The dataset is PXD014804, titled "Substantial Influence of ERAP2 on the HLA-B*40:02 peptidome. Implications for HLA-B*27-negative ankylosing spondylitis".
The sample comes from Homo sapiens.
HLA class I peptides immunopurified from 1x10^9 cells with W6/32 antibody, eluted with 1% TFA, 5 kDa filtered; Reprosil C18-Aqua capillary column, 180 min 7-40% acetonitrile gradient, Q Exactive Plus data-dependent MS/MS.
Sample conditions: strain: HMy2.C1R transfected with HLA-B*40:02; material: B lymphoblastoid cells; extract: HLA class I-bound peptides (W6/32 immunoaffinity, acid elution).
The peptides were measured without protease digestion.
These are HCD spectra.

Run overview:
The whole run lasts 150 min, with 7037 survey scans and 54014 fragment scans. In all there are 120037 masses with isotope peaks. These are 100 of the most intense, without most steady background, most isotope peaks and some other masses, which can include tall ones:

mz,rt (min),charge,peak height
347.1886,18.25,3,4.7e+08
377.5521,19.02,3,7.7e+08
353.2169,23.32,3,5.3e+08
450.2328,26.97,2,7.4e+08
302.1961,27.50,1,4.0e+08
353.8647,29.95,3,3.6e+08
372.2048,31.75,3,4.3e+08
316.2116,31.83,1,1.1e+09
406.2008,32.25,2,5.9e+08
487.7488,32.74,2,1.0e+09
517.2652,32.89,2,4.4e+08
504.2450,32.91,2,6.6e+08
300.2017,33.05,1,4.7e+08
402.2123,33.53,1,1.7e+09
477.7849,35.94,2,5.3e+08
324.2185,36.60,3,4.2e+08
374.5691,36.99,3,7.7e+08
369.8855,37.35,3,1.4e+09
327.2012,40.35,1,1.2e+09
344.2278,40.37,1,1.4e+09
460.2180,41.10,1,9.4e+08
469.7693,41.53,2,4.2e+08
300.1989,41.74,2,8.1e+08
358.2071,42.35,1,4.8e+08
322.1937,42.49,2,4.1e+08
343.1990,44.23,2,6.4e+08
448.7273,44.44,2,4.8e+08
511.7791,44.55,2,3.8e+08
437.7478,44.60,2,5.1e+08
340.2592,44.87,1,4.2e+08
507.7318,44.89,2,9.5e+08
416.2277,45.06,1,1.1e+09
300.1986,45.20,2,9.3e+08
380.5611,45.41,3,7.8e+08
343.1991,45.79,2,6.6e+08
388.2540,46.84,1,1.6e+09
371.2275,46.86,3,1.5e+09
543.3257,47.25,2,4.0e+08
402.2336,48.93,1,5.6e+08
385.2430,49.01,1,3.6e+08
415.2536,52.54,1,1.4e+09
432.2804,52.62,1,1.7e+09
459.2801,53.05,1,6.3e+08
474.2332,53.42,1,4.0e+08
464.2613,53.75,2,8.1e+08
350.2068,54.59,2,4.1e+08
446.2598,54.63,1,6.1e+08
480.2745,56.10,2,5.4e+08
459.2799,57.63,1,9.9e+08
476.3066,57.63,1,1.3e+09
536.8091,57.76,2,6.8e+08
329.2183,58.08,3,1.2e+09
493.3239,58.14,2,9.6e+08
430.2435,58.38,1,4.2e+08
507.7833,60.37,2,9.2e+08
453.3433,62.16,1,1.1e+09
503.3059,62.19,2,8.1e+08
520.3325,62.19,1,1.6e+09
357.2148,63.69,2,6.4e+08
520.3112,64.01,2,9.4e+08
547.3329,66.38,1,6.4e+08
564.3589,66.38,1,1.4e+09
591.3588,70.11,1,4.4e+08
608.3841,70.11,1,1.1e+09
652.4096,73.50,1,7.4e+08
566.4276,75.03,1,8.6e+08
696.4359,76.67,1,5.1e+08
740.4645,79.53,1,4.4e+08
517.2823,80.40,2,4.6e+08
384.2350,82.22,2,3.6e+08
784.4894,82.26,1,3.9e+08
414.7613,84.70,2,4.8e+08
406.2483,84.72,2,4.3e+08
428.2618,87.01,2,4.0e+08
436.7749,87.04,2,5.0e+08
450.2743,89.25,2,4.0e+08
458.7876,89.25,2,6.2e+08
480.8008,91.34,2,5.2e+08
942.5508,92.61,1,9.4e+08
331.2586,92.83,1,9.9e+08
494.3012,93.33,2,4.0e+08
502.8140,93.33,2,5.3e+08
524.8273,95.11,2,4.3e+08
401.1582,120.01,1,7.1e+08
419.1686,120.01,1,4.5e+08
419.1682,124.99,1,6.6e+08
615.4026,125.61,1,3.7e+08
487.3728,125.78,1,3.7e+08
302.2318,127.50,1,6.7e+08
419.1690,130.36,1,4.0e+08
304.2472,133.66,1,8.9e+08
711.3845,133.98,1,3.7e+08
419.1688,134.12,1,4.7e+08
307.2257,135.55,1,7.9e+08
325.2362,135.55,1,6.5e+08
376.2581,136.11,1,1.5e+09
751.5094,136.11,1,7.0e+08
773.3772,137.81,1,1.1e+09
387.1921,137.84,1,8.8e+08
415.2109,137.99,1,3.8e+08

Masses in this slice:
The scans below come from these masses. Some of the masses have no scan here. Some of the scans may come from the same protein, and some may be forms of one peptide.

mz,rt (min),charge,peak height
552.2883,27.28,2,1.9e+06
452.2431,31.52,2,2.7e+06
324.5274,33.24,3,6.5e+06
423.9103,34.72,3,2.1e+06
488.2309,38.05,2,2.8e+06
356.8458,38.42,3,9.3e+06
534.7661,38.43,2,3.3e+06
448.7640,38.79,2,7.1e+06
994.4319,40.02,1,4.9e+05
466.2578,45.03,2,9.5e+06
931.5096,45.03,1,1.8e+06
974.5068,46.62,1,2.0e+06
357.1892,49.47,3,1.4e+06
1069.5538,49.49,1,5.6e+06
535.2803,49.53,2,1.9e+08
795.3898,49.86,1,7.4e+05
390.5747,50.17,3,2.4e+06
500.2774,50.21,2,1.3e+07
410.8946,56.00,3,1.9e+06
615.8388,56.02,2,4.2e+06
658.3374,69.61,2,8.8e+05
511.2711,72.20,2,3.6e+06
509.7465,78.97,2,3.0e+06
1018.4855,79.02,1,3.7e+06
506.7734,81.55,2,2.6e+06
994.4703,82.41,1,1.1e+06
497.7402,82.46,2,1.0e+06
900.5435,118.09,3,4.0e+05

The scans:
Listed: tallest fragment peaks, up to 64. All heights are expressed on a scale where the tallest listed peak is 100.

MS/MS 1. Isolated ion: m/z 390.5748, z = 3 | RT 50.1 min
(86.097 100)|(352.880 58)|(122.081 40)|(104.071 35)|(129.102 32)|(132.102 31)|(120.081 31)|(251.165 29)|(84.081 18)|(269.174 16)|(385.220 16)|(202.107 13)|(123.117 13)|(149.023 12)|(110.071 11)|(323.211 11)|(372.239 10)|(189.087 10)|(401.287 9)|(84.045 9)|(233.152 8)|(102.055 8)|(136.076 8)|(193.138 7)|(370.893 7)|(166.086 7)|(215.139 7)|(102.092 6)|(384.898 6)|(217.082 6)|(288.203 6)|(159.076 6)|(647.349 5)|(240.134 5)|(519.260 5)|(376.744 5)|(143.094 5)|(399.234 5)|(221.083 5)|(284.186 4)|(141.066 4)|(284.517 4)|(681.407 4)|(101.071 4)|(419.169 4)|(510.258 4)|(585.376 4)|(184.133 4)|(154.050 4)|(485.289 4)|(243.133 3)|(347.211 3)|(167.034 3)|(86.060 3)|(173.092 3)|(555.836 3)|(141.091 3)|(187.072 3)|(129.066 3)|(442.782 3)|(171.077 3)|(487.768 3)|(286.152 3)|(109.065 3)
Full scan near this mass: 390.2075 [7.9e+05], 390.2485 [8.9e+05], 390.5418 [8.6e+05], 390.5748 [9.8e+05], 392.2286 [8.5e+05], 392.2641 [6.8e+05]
Peak identities: no assignments
Peptide candidates: unidentified

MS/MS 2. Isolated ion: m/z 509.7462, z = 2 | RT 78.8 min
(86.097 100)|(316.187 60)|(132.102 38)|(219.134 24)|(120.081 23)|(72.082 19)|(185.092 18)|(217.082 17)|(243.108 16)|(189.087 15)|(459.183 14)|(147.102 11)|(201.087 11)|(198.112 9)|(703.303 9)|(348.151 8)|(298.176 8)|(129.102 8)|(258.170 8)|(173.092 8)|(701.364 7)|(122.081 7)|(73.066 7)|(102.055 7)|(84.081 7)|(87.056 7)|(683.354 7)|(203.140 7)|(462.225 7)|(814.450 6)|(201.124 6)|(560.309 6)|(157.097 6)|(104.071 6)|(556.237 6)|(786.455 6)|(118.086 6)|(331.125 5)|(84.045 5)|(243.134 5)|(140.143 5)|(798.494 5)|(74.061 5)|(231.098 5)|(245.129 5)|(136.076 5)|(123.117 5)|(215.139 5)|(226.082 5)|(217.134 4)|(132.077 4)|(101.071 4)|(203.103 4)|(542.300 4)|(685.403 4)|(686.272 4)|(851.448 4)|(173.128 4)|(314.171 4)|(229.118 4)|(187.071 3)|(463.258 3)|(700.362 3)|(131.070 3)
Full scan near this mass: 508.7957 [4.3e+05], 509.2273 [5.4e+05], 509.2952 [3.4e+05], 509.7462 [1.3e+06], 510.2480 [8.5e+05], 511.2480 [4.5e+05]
Peak identities:
132.102: y1+
219.134: y2+
316.187: y3+
463.258: y4+
560.309: y5+
217.082: b2+
331.125: b3+
459.183: b4+
556.237: b5+
703.303: b6+
201.124: y2-H2O+
298.176: y3-H2O+
542.300: y5-H2O+
686.272: b6-NH3+
189.087: a2+
157.097: int PS-CO
185.092: int PS
217.134: int PF-CO
243.108: int NQ
245.129: int PF
84.045: immonium E-H2O
86.097: immonium L/I
87.056: immonium N
101.071: immonium Q
102.055: immonium E
120.081: immonium F
Peptide candidates: {"SENQPFPSL": "secure, 99%"}
Source protein: Glycerophosphocholine phosphodiesterase GPCPD1 (GPCPD1, Q9NPB8)

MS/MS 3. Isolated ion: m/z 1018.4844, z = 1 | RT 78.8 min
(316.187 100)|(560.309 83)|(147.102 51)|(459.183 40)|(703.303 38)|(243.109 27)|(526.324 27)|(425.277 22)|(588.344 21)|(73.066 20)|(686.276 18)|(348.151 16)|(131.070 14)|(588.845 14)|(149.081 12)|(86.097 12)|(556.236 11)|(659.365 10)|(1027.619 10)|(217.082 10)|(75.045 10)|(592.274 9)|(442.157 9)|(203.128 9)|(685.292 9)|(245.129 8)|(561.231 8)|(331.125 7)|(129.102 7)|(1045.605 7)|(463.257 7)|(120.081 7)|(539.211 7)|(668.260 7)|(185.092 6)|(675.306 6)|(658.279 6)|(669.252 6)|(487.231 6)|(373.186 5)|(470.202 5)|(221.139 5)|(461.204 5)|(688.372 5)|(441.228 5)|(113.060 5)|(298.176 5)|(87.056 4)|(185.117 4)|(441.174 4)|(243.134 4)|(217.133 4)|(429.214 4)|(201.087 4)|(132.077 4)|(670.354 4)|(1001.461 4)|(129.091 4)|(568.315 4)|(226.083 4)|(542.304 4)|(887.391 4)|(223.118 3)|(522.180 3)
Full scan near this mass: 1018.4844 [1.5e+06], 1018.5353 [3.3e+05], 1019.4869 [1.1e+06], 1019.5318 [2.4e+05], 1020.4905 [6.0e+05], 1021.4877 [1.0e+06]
The same neutral mass as scan 2, in a different charge state and at about the same time. Recurring here: scan 2's b2+, b3+, b4+, b5+, b6+, y3+, y4+ and y5+.
Peak identities:
316.187: y3+
463.257: y4+
560.309: y5+
688.372: y6+
217.082: b2+
331.125: b3+
459.183: b4+
556.236: b5+
703.303: b6+
887.391: b8+
298.176: y3-H2O+
670.354: y6-H2O+
441.174: b4-H2O+
442.157: b4-NH3+
539.211: b5-NH3+
685.292: b6-H2O+
686.276: b6-NH3+
675.306: a6+
1001.461: prec-NH3+
185.092: int PS
217.133: int PF-CO
243.109: int NQ
245.129: int PF
373.186: int QPF
429.214: int PFPS
487.231: int NQPF
86.097: immonium L/I
87.056: immonium N
120.081: immonium F
Peptide candidates: {"SENQPFPSL": "secure, 99%"}
Source protein: Glycerophosphocholine phosphodiesterase GPCPD1 (GPCPD1, Q9NPB8)

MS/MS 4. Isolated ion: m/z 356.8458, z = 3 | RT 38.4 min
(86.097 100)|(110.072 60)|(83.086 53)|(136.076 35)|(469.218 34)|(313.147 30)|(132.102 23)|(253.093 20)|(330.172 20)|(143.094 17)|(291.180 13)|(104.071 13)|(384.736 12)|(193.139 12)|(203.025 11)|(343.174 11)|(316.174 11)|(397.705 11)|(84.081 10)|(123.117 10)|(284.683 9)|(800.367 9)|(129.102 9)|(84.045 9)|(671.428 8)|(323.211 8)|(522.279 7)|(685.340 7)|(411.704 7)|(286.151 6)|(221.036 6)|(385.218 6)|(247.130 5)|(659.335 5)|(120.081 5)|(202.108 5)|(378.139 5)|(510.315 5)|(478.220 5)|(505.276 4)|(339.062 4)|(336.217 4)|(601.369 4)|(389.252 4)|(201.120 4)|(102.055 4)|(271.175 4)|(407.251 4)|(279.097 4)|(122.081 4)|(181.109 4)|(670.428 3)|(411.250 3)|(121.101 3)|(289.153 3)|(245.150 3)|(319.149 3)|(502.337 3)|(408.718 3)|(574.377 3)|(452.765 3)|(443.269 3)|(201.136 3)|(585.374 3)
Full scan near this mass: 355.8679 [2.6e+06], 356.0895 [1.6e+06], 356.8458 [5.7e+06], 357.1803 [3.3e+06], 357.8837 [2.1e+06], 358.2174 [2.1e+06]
Peak identities:
132.102: y1+
247.130: y2+
408.718: y6++
253.093: b2+
522.279: b4+
659.335: b5+
330.172: b5++
411.704: b6++
469.218: b7++
685.340: y5-H2O+
343.174: y5-H2O++
279.097: int YD
385.218: int DIR
407.251: int IRH
86.097: immonium L/I
110.072: immonium H
136.076: immonium Y
Peptide candidates: {"HDIRHYDL": "secure, 99%"}
Source protein: Helicase MOV-10 (MOV10, Q9HCE1)

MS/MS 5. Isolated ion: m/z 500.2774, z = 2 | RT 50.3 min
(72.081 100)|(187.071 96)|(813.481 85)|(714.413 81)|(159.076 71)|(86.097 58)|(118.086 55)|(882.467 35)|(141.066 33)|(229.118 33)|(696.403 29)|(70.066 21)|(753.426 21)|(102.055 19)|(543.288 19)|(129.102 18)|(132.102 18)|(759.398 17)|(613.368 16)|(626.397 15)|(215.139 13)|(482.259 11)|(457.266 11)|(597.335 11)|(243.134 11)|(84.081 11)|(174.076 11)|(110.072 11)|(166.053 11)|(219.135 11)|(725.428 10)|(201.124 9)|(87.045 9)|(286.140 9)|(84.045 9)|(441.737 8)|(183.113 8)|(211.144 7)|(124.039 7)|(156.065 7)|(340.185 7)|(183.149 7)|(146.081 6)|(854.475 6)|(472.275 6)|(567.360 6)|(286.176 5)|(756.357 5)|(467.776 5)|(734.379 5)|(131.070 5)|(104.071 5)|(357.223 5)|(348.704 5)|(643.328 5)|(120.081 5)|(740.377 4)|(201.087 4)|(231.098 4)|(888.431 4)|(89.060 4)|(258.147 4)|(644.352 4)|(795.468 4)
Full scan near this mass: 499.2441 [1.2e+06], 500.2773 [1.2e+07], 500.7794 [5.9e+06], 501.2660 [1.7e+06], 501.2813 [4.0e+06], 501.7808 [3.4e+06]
Peak identities:
118.086: y1+
457.266: y4+
613.368: y5+
714.413: y6+
813.481: y7+
187.071: b2+
286.140: b3+
543.288: b5+
753.426: b7+
882.467: b8+
441.737: b8++
229.118: y2-H2O+
696.403: y6-H2O+
348.704: y6-H2O++
795.468: y7-H2O+
159.076: a2+
258.147: a3+
725.428: a7+
854.475: a8+
183.113: int VT-H2O
183.149: int PL-CO
201.124: int VT
211.144: int PL
215.139: int LE-CO
243.134: int LE
340.185: int PLE
357.223: int VTR
70.066: immonium P
72.081: immonium V
84.045: immonium E-H2O
86.097: immonium L/I
102.055: immonium E
Peptide candidates: {"GEVTRPLEV": "secure, 99%"}
Source protein: Sorting nexin-15 (SNX15, Q9NRS6)

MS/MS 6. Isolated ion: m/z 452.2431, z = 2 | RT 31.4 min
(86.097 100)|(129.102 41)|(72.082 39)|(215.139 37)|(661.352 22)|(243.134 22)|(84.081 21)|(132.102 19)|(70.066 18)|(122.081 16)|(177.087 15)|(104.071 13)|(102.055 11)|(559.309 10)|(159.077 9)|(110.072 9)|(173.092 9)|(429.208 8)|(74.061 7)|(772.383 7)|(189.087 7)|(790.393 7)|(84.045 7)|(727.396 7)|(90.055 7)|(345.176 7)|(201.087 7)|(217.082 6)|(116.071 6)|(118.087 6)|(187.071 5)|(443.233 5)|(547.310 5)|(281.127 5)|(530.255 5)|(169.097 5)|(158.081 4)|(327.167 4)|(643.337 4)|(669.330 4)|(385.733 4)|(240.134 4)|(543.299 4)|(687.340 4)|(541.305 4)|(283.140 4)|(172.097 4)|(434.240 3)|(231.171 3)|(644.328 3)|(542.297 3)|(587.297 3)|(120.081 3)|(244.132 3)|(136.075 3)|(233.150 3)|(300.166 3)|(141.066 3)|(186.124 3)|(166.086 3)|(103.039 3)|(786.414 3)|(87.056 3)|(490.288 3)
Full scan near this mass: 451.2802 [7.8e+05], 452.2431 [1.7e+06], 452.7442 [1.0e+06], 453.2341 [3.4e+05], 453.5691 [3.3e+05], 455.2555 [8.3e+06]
Peak identities:
132.102: y1+
233.150: y2+
490.288: y4+
547.310: y5+
661.352: y6+
790.393: y7+
243.134: b2+
542.297: b5+
772.383: b7+
643.337: y6-H2O+
644.328: y6-NH3+
327.167: b6-H2O++
215.139: a2+
443.233: prec-H2O++
300.166: int NGK
429.208: int ENGK
74.061: immonium T
84.045: immonium E-H2O
84.081: immonium K-NH3
86.097: immonium L/I
87.056: immonium N
102.055: immonium E
Peptide candidates: {"LENGKETL": "probable, 90%", "KDTTLPASA": "outside chance, 5%"}
More than one peptide fits the precursor and some of the fragments.
Source protein: HLA class I histocompatibility antigen, A alpha chain (HLA-A, P04439) (or a close relative)

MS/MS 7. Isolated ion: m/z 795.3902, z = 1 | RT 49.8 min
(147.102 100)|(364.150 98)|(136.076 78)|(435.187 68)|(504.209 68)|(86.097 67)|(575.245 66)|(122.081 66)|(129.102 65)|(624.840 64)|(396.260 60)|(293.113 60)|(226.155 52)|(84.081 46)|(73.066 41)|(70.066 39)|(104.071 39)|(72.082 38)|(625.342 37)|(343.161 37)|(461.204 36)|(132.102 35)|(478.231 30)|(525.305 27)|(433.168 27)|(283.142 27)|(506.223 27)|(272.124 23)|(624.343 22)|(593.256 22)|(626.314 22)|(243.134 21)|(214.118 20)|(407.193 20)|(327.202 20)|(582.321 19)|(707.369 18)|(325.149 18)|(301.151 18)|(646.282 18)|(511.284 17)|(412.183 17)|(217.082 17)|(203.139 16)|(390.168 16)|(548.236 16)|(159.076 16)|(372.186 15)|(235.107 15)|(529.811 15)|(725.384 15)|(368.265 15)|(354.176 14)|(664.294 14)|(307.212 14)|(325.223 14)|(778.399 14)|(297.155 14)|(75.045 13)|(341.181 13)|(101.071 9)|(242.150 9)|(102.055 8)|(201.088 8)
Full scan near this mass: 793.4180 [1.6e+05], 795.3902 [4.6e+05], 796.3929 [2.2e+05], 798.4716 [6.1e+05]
Peak identities:
132.102: y1+
203.139: y2+
293.113: b2+
364.150: b3+
435.187: b4+
506.223: b5+
593.256: b6+
664.294: b7+
575.245: b6-H2O+
646.282: b7-H2O+
407.193: a4+
478.231: a5+
214.118: int AAA
272.124: int EAA
301.151: int AAAS
343.161: int EAAA
86.097: immonium L/I
102.055: immonium E
136.076: immonium Y
Peptide candidates: {"YEAAASAL": "secure, 99%"}
Source protein: Lamina-associated polypeptide 2, isoform alpha (TMPO, P42166)

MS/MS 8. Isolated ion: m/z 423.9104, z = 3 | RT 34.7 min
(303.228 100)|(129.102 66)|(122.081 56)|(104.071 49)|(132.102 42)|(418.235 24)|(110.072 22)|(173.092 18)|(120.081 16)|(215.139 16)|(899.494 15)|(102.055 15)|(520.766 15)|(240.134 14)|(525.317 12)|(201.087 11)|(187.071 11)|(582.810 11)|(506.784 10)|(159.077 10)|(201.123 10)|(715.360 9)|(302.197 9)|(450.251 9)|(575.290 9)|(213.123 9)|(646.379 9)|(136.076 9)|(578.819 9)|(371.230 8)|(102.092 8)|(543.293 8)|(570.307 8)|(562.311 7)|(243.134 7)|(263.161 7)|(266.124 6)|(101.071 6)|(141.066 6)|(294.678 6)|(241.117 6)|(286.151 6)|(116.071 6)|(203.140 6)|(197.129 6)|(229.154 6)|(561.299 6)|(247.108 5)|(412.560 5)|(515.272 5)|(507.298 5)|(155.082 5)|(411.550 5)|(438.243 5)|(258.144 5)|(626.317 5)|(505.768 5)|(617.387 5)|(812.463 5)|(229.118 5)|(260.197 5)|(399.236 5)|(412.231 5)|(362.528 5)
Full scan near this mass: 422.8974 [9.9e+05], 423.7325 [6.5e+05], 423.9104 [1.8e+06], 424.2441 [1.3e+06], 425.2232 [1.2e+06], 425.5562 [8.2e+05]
Peak identities:
132.102: y1+
260.197: y2+
525.317: y4+
263.161: y4++
812.463: y7+
899.494: y8+
450.251: y8++
258.144: b2+
371.230: b3+
505.768: b9++
562.311: y10-H2O++
240.134: b2-H2O+
241.117: b2-NH3+
561.299: b10-NH3++
418.235: prec-NH3+++
101.071: immonium Q
102.055: immonium E
110.072: immonium H
Peptide candidates: {"KELSSSLHQKL": "secure, 99%"}
Source protein: Hyaluronan mediated motility receptor (HMMR, O75330)

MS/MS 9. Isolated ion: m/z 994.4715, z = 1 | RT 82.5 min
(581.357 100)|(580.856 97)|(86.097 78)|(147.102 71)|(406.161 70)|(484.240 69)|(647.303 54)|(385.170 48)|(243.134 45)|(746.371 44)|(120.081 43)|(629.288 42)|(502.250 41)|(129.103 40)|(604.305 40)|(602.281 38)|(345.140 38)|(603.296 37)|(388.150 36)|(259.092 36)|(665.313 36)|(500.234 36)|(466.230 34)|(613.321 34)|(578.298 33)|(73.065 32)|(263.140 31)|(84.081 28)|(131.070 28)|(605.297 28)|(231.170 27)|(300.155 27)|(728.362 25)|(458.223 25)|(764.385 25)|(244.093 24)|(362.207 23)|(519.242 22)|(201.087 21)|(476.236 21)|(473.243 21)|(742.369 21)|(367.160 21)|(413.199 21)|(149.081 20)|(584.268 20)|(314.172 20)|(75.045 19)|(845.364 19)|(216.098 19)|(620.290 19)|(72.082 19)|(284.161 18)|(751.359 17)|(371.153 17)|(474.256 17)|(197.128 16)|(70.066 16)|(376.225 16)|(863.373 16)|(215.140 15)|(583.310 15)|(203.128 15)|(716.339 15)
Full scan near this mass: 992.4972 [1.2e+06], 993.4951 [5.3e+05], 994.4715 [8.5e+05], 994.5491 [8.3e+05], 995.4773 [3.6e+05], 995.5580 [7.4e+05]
Peak identities:
476.236: y4+
259.092: b2+
406.161: b3+
519.242: b4+
620.290: b5+
863.373: b7+
243.134: y2-H2O+
458.223: y4-H2O+
602.281: b5-H2O+
845.364: b7-H2O+
86.097: immonium L/I
120.081: immonium F
Peptide candidates: {"EEFLTNEL": "secure, 99%"}
Source protein: Coiled-coil domain-containing protein 6 (CCDC6, Q16204)

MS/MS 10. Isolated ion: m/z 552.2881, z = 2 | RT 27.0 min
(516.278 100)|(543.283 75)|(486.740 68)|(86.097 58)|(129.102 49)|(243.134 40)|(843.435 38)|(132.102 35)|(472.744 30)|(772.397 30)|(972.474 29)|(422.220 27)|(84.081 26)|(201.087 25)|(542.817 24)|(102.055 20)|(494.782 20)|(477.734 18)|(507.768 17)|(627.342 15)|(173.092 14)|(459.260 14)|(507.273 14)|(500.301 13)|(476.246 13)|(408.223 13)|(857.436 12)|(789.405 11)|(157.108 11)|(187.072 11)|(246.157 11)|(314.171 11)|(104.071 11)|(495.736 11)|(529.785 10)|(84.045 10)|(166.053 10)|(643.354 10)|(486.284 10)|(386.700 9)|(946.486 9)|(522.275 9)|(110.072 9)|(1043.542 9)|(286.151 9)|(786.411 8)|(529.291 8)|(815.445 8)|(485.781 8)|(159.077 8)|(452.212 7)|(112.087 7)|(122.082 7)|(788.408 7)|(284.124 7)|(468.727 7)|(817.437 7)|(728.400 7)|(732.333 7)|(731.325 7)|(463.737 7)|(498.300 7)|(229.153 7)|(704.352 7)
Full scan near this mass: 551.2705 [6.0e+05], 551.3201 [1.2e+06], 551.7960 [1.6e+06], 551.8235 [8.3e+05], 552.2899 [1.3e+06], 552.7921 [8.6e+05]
Peak identities:
132.102: y1+
789.405: y7+
459.260: y8++
187.072: b2+
643.354: b6+
772.397: b7+
386.700: b7++
843.435: b8+
422.220: b8++
972.474: b9+
486.740: b9++
243.134: y2-H2O+
314.171: y3-H2O+
477.734: b9-H2O++
159.077: a2+
543.283: prec-H2O++
173.092: int TA
201.087: int AE
84.045: immonium E-H2O
84.081: immonium K-NH3
86.097: immonium L/I
102.055: immonium E
112.087: immonium R-NH3
Peptide candidates: {"GEKRTAEAEL": "secure, 99%"}
Source protein: Golgin subfamily A member 3 (GOLGA3, Q08378)

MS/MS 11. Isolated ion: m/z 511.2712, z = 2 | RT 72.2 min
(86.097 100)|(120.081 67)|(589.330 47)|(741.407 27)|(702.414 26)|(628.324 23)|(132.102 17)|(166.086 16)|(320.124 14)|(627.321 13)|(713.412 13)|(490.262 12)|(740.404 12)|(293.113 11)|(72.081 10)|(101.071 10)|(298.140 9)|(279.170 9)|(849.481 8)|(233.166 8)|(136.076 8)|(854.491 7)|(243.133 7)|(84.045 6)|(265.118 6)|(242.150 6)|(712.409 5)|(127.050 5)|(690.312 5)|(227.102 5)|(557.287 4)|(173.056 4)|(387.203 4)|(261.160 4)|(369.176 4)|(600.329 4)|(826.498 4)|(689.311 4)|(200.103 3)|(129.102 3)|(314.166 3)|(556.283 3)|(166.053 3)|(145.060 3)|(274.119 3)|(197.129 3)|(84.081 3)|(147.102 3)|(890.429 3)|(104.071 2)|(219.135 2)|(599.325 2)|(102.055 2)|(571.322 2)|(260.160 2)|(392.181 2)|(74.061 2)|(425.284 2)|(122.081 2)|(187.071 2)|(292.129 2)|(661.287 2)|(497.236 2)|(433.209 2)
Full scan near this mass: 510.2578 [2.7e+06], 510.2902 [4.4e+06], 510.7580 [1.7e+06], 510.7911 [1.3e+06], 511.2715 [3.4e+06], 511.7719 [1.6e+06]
Peak identities:
132.102: y1+
219.135: y2+
490.262: y4+
589.330: y5+
702.414: y6+
849.481: y7+
173.056: b2+
320.124: b3+
433.209: b4+
890.429: b8+
571.322: y5-H2O+
145.060: a2+
292.129: a3+
233.166: int FL-CO
261.160: int FL
72.081: immonium V
86.097: immonium L/I
120.081: immonium F
Peptide candidates: {"GDFLVRDSL": "secure, 99%"}
Source protein: Breast cancer anti-estrogen resistance protein 3 (BCAR3, O75815)

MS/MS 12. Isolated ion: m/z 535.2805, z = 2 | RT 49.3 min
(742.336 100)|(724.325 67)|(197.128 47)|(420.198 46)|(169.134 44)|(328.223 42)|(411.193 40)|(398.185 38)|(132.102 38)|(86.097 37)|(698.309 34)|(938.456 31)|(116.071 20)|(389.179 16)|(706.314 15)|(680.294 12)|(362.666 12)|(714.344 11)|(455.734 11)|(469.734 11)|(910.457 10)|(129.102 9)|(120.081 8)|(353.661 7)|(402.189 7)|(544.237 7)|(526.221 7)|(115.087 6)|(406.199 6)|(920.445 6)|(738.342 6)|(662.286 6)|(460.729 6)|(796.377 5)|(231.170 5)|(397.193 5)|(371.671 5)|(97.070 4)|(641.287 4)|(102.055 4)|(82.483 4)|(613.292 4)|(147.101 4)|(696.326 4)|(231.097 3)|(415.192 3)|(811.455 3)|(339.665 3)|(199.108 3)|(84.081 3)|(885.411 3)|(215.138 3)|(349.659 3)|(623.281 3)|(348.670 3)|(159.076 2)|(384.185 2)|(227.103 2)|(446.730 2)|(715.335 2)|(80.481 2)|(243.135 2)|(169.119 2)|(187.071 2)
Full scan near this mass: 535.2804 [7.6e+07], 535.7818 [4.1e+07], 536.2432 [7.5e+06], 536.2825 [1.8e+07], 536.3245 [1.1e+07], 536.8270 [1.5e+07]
Peak identities:
132.102: y1+
231.170: y2+
328.223: y3+
415.192: b3+
544.237: b4+
641.287: b5+
742.336: b6+
371.671: b6++
420.198: b7++
938.456: b8+
469.734: b8++
526.221: b4-H2O+
623.281: b5-H2O+
724.325: b6-H2O+
362.666: b6-H2O++
411.193: b7-H2O++
920.445: b8-H2O+
460.729: b8-H2O++
102.055: a1+
231.097: a2+
613.292: a5+
714.344: a6+
910.457: a8+
169.134: int PV-CO
197.128: int PV
199.108: int PT
227.103: int EP
86.097: immonium L/I
Peptide candidates: {"EEREPTPVL": "secure, 99%"}
Source protein: Lamina-associated polypeptide 2, isoform alpha (TMPO, P42166)

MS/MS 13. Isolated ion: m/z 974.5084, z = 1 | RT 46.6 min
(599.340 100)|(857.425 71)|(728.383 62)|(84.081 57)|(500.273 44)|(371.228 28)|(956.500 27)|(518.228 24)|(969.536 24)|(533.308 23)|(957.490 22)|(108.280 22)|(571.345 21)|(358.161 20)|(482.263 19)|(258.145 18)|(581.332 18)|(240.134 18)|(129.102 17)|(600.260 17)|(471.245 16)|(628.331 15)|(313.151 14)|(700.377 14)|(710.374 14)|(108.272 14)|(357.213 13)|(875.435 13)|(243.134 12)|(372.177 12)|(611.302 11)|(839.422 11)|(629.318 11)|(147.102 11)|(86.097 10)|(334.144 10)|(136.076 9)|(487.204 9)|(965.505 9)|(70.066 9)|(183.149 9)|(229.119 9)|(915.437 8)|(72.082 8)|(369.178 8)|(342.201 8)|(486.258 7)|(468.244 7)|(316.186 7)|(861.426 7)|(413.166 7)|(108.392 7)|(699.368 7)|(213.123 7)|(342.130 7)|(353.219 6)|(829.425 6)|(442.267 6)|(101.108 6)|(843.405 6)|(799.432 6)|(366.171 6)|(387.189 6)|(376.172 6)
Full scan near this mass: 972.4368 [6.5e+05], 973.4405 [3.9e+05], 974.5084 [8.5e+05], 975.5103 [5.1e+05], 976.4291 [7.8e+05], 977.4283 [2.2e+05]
Peak identities:
376.172: y3+
258.145: b2+
371.228: b3+
500.273: b4+
599.340: b5+
728.383: b6+
857.425: b7+
229.119: y2-H2O+
358.161: y3-H2O+
482.263: b4-H2O+
581.332: b5-H2O+
710.374: b6-H2O+
839.422: b7-H2O+
101.108: a1+
571.345: a5+
829.425: a7+
956.500: prec-H2O+
243.134: int EI
342.201: int IEV
372.177: int EIE
471.245: int EIEV
487.204: int EVEE
72.082: immonium V
84.081: immonium K-NH3
86.097: immonium L/I
Peptide candidates: {"KEIEVEEV": "secure, 99%"}
Source protein: Mitogen-activated protein kinase kinase kinase 7 (MAP3K7, O43318)

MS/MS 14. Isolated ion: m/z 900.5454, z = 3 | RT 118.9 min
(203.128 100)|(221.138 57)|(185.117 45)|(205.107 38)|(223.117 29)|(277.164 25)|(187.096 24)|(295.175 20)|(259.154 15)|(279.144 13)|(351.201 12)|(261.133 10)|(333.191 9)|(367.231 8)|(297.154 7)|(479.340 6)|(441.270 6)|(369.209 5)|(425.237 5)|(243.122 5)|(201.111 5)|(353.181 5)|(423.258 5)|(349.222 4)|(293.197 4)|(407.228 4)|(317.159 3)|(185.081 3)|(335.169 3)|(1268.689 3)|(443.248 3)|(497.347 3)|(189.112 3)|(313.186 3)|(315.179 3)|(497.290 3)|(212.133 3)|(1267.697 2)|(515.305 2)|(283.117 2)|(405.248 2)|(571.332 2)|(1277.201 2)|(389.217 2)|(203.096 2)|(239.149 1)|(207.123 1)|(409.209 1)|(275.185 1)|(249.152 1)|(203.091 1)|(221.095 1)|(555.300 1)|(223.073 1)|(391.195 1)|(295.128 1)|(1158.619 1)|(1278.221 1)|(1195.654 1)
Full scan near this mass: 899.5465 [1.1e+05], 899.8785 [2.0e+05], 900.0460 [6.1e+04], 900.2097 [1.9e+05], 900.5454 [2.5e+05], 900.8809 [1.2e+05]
Peak identities: no assignments
Peptide candidates: not identified

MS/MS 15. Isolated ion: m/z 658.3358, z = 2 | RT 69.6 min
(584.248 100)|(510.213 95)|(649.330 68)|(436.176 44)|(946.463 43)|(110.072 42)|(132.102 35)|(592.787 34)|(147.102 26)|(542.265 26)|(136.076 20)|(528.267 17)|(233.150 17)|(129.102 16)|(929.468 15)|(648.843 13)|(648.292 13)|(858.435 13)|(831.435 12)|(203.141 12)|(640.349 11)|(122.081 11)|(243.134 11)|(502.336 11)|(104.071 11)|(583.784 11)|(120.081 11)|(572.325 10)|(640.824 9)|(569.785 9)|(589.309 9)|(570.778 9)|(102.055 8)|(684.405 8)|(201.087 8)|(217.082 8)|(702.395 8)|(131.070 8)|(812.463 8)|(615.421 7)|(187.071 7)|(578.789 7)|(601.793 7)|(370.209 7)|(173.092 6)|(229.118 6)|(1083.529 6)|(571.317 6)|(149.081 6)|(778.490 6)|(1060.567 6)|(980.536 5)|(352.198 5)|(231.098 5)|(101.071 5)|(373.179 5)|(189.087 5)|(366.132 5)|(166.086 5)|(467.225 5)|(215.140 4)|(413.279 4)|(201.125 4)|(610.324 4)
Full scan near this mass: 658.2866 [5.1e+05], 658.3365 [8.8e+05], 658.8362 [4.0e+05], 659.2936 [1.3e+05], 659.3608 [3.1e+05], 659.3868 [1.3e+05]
Peak identities:
132.102: y1+
233.150: y2+
370.209: y3+
589.309: b5+
702.395: b6+
831.435: b7+
946.463: b8+
1083.529: b9+
542.265: b9++
592.787: b10++
215.140: y2-H2O+
352.198: y3-H2O+
467.225: y4-H2O+
583.784: b10-H2O++
649.330: prec-H2O++
102.055: immonium E
110.072: immonium H
120.081: immonium F
Peptide candidates: {"RDFAVLEDHTL": "secure, 99%"}
Source protein: Coiled-coil domain-containing protein 50 (CCDC50, Q8IVM0)

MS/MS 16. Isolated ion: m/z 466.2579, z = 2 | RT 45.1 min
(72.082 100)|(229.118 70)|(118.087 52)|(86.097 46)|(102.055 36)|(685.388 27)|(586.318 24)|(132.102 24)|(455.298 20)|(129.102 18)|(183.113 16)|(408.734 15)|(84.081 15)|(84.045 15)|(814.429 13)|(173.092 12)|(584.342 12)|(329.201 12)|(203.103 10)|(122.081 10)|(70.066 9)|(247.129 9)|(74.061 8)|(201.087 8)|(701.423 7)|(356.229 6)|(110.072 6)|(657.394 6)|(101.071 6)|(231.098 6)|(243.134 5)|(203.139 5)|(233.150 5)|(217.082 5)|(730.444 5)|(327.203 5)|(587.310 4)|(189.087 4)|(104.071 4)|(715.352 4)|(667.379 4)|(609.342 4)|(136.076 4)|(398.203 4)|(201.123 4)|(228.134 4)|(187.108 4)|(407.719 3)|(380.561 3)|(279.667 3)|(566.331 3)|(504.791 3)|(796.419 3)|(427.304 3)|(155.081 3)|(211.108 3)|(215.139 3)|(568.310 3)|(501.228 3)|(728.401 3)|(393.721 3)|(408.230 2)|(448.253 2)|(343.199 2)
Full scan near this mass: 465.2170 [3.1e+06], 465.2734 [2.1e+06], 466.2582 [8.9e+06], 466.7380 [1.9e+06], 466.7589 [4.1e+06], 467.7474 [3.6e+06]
Peak identities:
118.087: y1+
247.129: y2+
701.423: y7+
231.098: b2+
586.318: b6+
685.388: b7+
343.199: b7++
814.429: b8+
407.719: b8++
229.118: y2-H2O+
398.203: b4-H2O+
568.310: b6-H2O+
667.379: b7-H2O+
796.419: b8-H2O+
74.061: a1+
203.103: a2+
657.394: a7+
228.134: int GGL
327.203: int GGLV
356.229: int KGGL
72.082: immonium V
84.045: immonium E-H2O
84.081: immonium K-NH3
86.097: immonium L/I
102.055: immonium E
Peptide candidates: {"TEKGGLVEV": "secure, 99%"}
Source protein: AT-rich interactive domain-containing protein 3A (ARID3A, Q99856)

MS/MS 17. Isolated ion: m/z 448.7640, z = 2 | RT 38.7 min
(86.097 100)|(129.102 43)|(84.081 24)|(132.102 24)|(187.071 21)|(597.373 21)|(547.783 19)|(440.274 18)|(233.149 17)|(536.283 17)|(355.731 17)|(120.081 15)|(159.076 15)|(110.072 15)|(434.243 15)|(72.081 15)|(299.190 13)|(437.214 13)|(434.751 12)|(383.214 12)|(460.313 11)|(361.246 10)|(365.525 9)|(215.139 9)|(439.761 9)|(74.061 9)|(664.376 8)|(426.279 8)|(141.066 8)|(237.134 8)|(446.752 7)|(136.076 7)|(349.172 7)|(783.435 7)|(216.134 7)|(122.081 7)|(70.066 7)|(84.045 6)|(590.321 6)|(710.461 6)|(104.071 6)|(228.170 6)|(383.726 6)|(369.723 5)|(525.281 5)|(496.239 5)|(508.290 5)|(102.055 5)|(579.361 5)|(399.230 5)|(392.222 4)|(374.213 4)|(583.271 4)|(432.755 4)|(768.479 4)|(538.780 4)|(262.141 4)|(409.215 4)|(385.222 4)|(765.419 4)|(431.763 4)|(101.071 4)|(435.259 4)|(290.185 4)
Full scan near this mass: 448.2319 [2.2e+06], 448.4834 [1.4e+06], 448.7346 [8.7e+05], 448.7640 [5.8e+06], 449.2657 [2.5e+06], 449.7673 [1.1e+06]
Peak identities:
132.102: y1+
233.149: y2+
361.246: y3+
460.313: y4+
597.373: y5+
299.190: y5++
710.461: y6+
355.731: y6++
187.071: b2+
437.214: b4+
536.283: b5+
664.376: b6+
765.419: b7+
383.214: b7++
215.139: y2-H2O+
579.361: y5-H2O+
290.185: y5-H2O++
374.213: b7-H2O++
159.076: a2+
508.290: a5+
439.761: prec-H2O++
228.170: int VK
237.134: int HV
72.081: immonium V
74.061: immonium T
84.045: immonium E-H2O
84.081: immonium K-NH3
86.097: immonium L/I
102.055: immonium E
110.072: immonium H
Peptide candidates: {"GEIHVKTL": "secure, 99%"}
Source protein: Zinc finger CCCH domain-containing protein 11A (ZC3H11A, O75152) (or a close relative)

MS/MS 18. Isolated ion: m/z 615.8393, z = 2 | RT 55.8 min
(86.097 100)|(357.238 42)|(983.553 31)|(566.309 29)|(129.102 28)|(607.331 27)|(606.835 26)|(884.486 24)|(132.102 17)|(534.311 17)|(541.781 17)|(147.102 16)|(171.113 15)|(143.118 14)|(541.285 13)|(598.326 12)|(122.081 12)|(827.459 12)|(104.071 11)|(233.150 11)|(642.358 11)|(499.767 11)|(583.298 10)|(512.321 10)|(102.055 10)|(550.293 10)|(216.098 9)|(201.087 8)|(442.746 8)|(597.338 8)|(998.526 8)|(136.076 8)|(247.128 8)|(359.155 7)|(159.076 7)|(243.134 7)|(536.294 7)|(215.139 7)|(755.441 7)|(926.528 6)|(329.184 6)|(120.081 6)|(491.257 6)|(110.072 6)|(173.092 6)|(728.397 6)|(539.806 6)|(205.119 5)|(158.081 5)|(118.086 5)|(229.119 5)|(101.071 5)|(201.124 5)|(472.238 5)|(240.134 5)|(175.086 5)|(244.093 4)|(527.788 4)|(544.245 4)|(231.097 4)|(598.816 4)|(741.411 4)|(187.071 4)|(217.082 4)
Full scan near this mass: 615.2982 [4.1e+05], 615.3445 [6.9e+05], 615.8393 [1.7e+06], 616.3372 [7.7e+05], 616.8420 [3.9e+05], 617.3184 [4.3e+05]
Peak identities:
132.102: y1+
233.150: y2+
642.358: b5+
755.441: b6+
884.486: b7+
442.746: b7++
998.526: b8+
499.767: b8++
550.293: b9++
215.139: y2-H2O+
329.184: y3-H2O+
491.257: b8-NH3++
541.285: b9-H2O++
541.781: b9-NH3++
606.835: prec-H2O++
607.331: prec-NH3++
201.124: int ID-CO
216.098: int NT
229.119: int ID
243.134: int LE
244.093: int EN
86.097: immonium L/I
102.055: immonium E
Peptide candidates: {"REKIDLENTL": "secure, 99%"}
Source protein: Coiled-coil domain-containing protein 6 (CCDC6, Q16204)

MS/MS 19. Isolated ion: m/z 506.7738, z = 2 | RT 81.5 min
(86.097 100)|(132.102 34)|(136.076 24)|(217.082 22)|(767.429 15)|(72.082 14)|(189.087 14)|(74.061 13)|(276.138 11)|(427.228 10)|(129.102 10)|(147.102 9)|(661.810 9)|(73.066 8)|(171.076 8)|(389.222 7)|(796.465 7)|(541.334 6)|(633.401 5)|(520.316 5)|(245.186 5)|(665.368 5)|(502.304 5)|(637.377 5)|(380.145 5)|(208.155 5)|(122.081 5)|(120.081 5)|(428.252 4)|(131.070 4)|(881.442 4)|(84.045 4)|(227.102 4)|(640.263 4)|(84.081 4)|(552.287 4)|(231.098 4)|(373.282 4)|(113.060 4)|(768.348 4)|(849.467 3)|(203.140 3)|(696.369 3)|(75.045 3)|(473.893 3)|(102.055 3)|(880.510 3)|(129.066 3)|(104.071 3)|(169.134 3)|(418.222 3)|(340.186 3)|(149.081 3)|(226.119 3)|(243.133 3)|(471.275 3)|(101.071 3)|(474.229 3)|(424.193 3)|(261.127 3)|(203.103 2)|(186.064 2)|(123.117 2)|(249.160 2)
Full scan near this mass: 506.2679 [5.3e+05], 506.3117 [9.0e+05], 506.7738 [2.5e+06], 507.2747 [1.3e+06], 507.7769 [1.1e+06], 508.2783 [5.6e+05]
Peak identities:
132.102: y1+
245.186: y2+
373.282: y3+
520.316: y4+
633.401: y5+
796.465: y6+
217.082: b2+
380.145: b3+
640.263: b5+
881.442: b7+
502.304: y4-H2O+
74.061: a1+
189.087: a2+
261.127: int LM(+15.99)
276.138: int M(+15.99)K
389.222: int LM(+15.99)K
424.193: int YLM(+15.99)
552.287: int YLM(+15.99)K
84.081: immonium K-NH3
86.097: immonium L/I
136.076: immonium Y
Peptide candidates: {"TDYLM(+15.99)KIL": "secure, 99%"}
Source protein: Actin, cytoplasmic 2 (ACTG1, P63261) (or a close relative)

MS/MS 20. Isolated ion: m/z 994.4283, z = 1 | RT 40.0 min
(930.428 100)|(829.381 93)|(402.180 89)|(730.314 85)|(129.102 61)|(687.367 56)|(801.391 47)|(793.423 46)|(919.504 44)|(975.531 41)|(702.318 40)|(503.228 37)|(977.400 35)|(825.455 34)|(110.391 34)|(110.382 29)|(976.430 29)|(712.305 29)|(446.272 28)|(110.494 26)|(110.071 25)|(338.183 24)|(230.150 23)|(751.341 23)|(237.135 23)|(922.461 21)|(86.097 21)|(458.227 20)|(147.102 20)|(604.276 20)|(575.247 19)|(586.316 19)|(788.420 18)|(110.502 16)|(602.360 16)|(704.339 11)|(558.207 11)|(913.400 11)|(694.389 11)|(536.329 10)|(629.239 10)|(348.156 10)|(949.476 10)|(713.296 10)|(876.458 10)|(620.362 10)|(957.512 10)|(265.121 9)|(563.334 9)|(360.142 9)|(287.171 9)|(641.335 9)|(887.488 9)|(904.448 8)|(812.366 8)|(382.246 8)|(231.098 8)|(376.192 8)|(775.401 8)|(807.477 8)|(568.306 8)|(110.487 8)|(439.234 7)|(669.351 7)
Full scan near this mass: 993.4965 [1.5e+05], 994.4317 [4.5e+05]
Peak identities:
265.121: y2+
402.180: y3+
503.228: y4+
604.276: y5+
751.341: y6+
730.314: b6+
829.381: b7+
338.183: y3-CH4SO+
575.247: b5-H2O+
712.305: b6-H2O+
713.296: b6-NH3+
702.318: a6+
801.391: a7+
930.428: prec-CH4SO+
977.400: prec-NH3+
110.071: immonium H
Peptide candidates: {"NEFTTHVM(+15.99)": "secure, 99%"}
Source protein: Pre-B-cell leukemia transcription factor 1 (PBX1, P40424) (or a close relative)

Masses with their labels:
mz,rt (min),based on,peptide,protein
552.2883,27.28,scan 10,GEKRTAEAEL,GOLGA3
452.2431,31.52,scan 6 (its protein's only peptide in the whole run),LENGKETL,HLA-A (or a close relative) (rests on one peptide)
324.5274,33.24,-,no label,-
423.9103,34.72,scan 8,KELSSSLHQKL,HMMR
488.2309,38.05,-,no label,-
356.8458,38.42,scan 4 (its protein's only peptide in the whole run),HDIRHYDL,MOV10 (rests on one peptide)
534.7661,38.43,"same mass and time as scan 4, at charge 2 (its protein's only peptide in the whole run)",HDIRHYDL,MOV10 (rests on one peptide)
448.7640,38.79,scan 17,GEIHVKTL,ZC3H11A (or a close relative)
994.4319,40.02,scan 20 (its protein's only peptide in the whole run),NEFTTHVM(+15.99),PBX1 (or a close relative) (rests on one peptide)
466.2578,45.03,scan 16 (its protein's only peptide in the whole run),TEKGGLVEV,ARID3A (rests on one peptide)
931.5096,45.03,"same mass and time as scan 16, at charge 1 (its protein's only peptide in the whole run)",TEKGGLVEV,ARID3A (rests on one peptide)
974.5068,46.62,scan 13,KEIEVEEV,MAP3K7
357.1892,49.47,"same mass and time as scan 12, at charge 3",EEREPTPVL,TMPO
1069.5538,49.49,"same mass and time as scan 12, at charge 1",EEREPTPVL,TMPO
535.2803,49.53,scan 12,EEREPTPVL,TMPO
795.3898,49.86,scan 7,YEAAASAL,TMPO
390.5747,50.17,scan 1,no label,-
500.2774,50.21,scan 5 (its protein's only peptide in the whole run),GEVTRPLEV,SNX15 (rests on one peptide)
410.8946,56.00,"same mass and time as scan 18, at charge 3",REKIDLENTL,CCDC6
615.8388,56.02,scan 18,REKIDLENTL,CCDC6
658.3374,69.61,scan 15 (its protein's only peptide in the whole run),RDFAVLEDHTL,CCDC50 (rests on one peptide)
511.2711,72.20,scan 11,GDFLVRDSL,BCAR3
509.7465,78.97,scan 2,SENQPFPSL,GPCPD1
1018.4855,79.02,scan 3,SENQPFPSL,GPCPD1
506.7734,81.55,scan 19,TDYLM(+15.99)KIL,ACTG1 (or a close relative)
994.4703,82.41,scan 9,EEFLTNEL,CCDC6
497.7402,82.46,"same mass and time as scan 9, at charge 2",EEFLTNEL,CCDC6
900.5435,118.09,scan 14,no label,-

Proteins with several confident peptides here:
- Scans 7 and 12: 2 peptides of Lamina-associated polypeptide 2, isoform alpha (TMPO, P42166). These scans cover residues 69-77 and 573-580 of its 694 residues.
- Scans 9 and 18: 2 peptides of Coiled-coil domain-containing protein 6 (CCDC6, Q16204). These scans cover residues 138-145 and 197-206 of its 474 residues.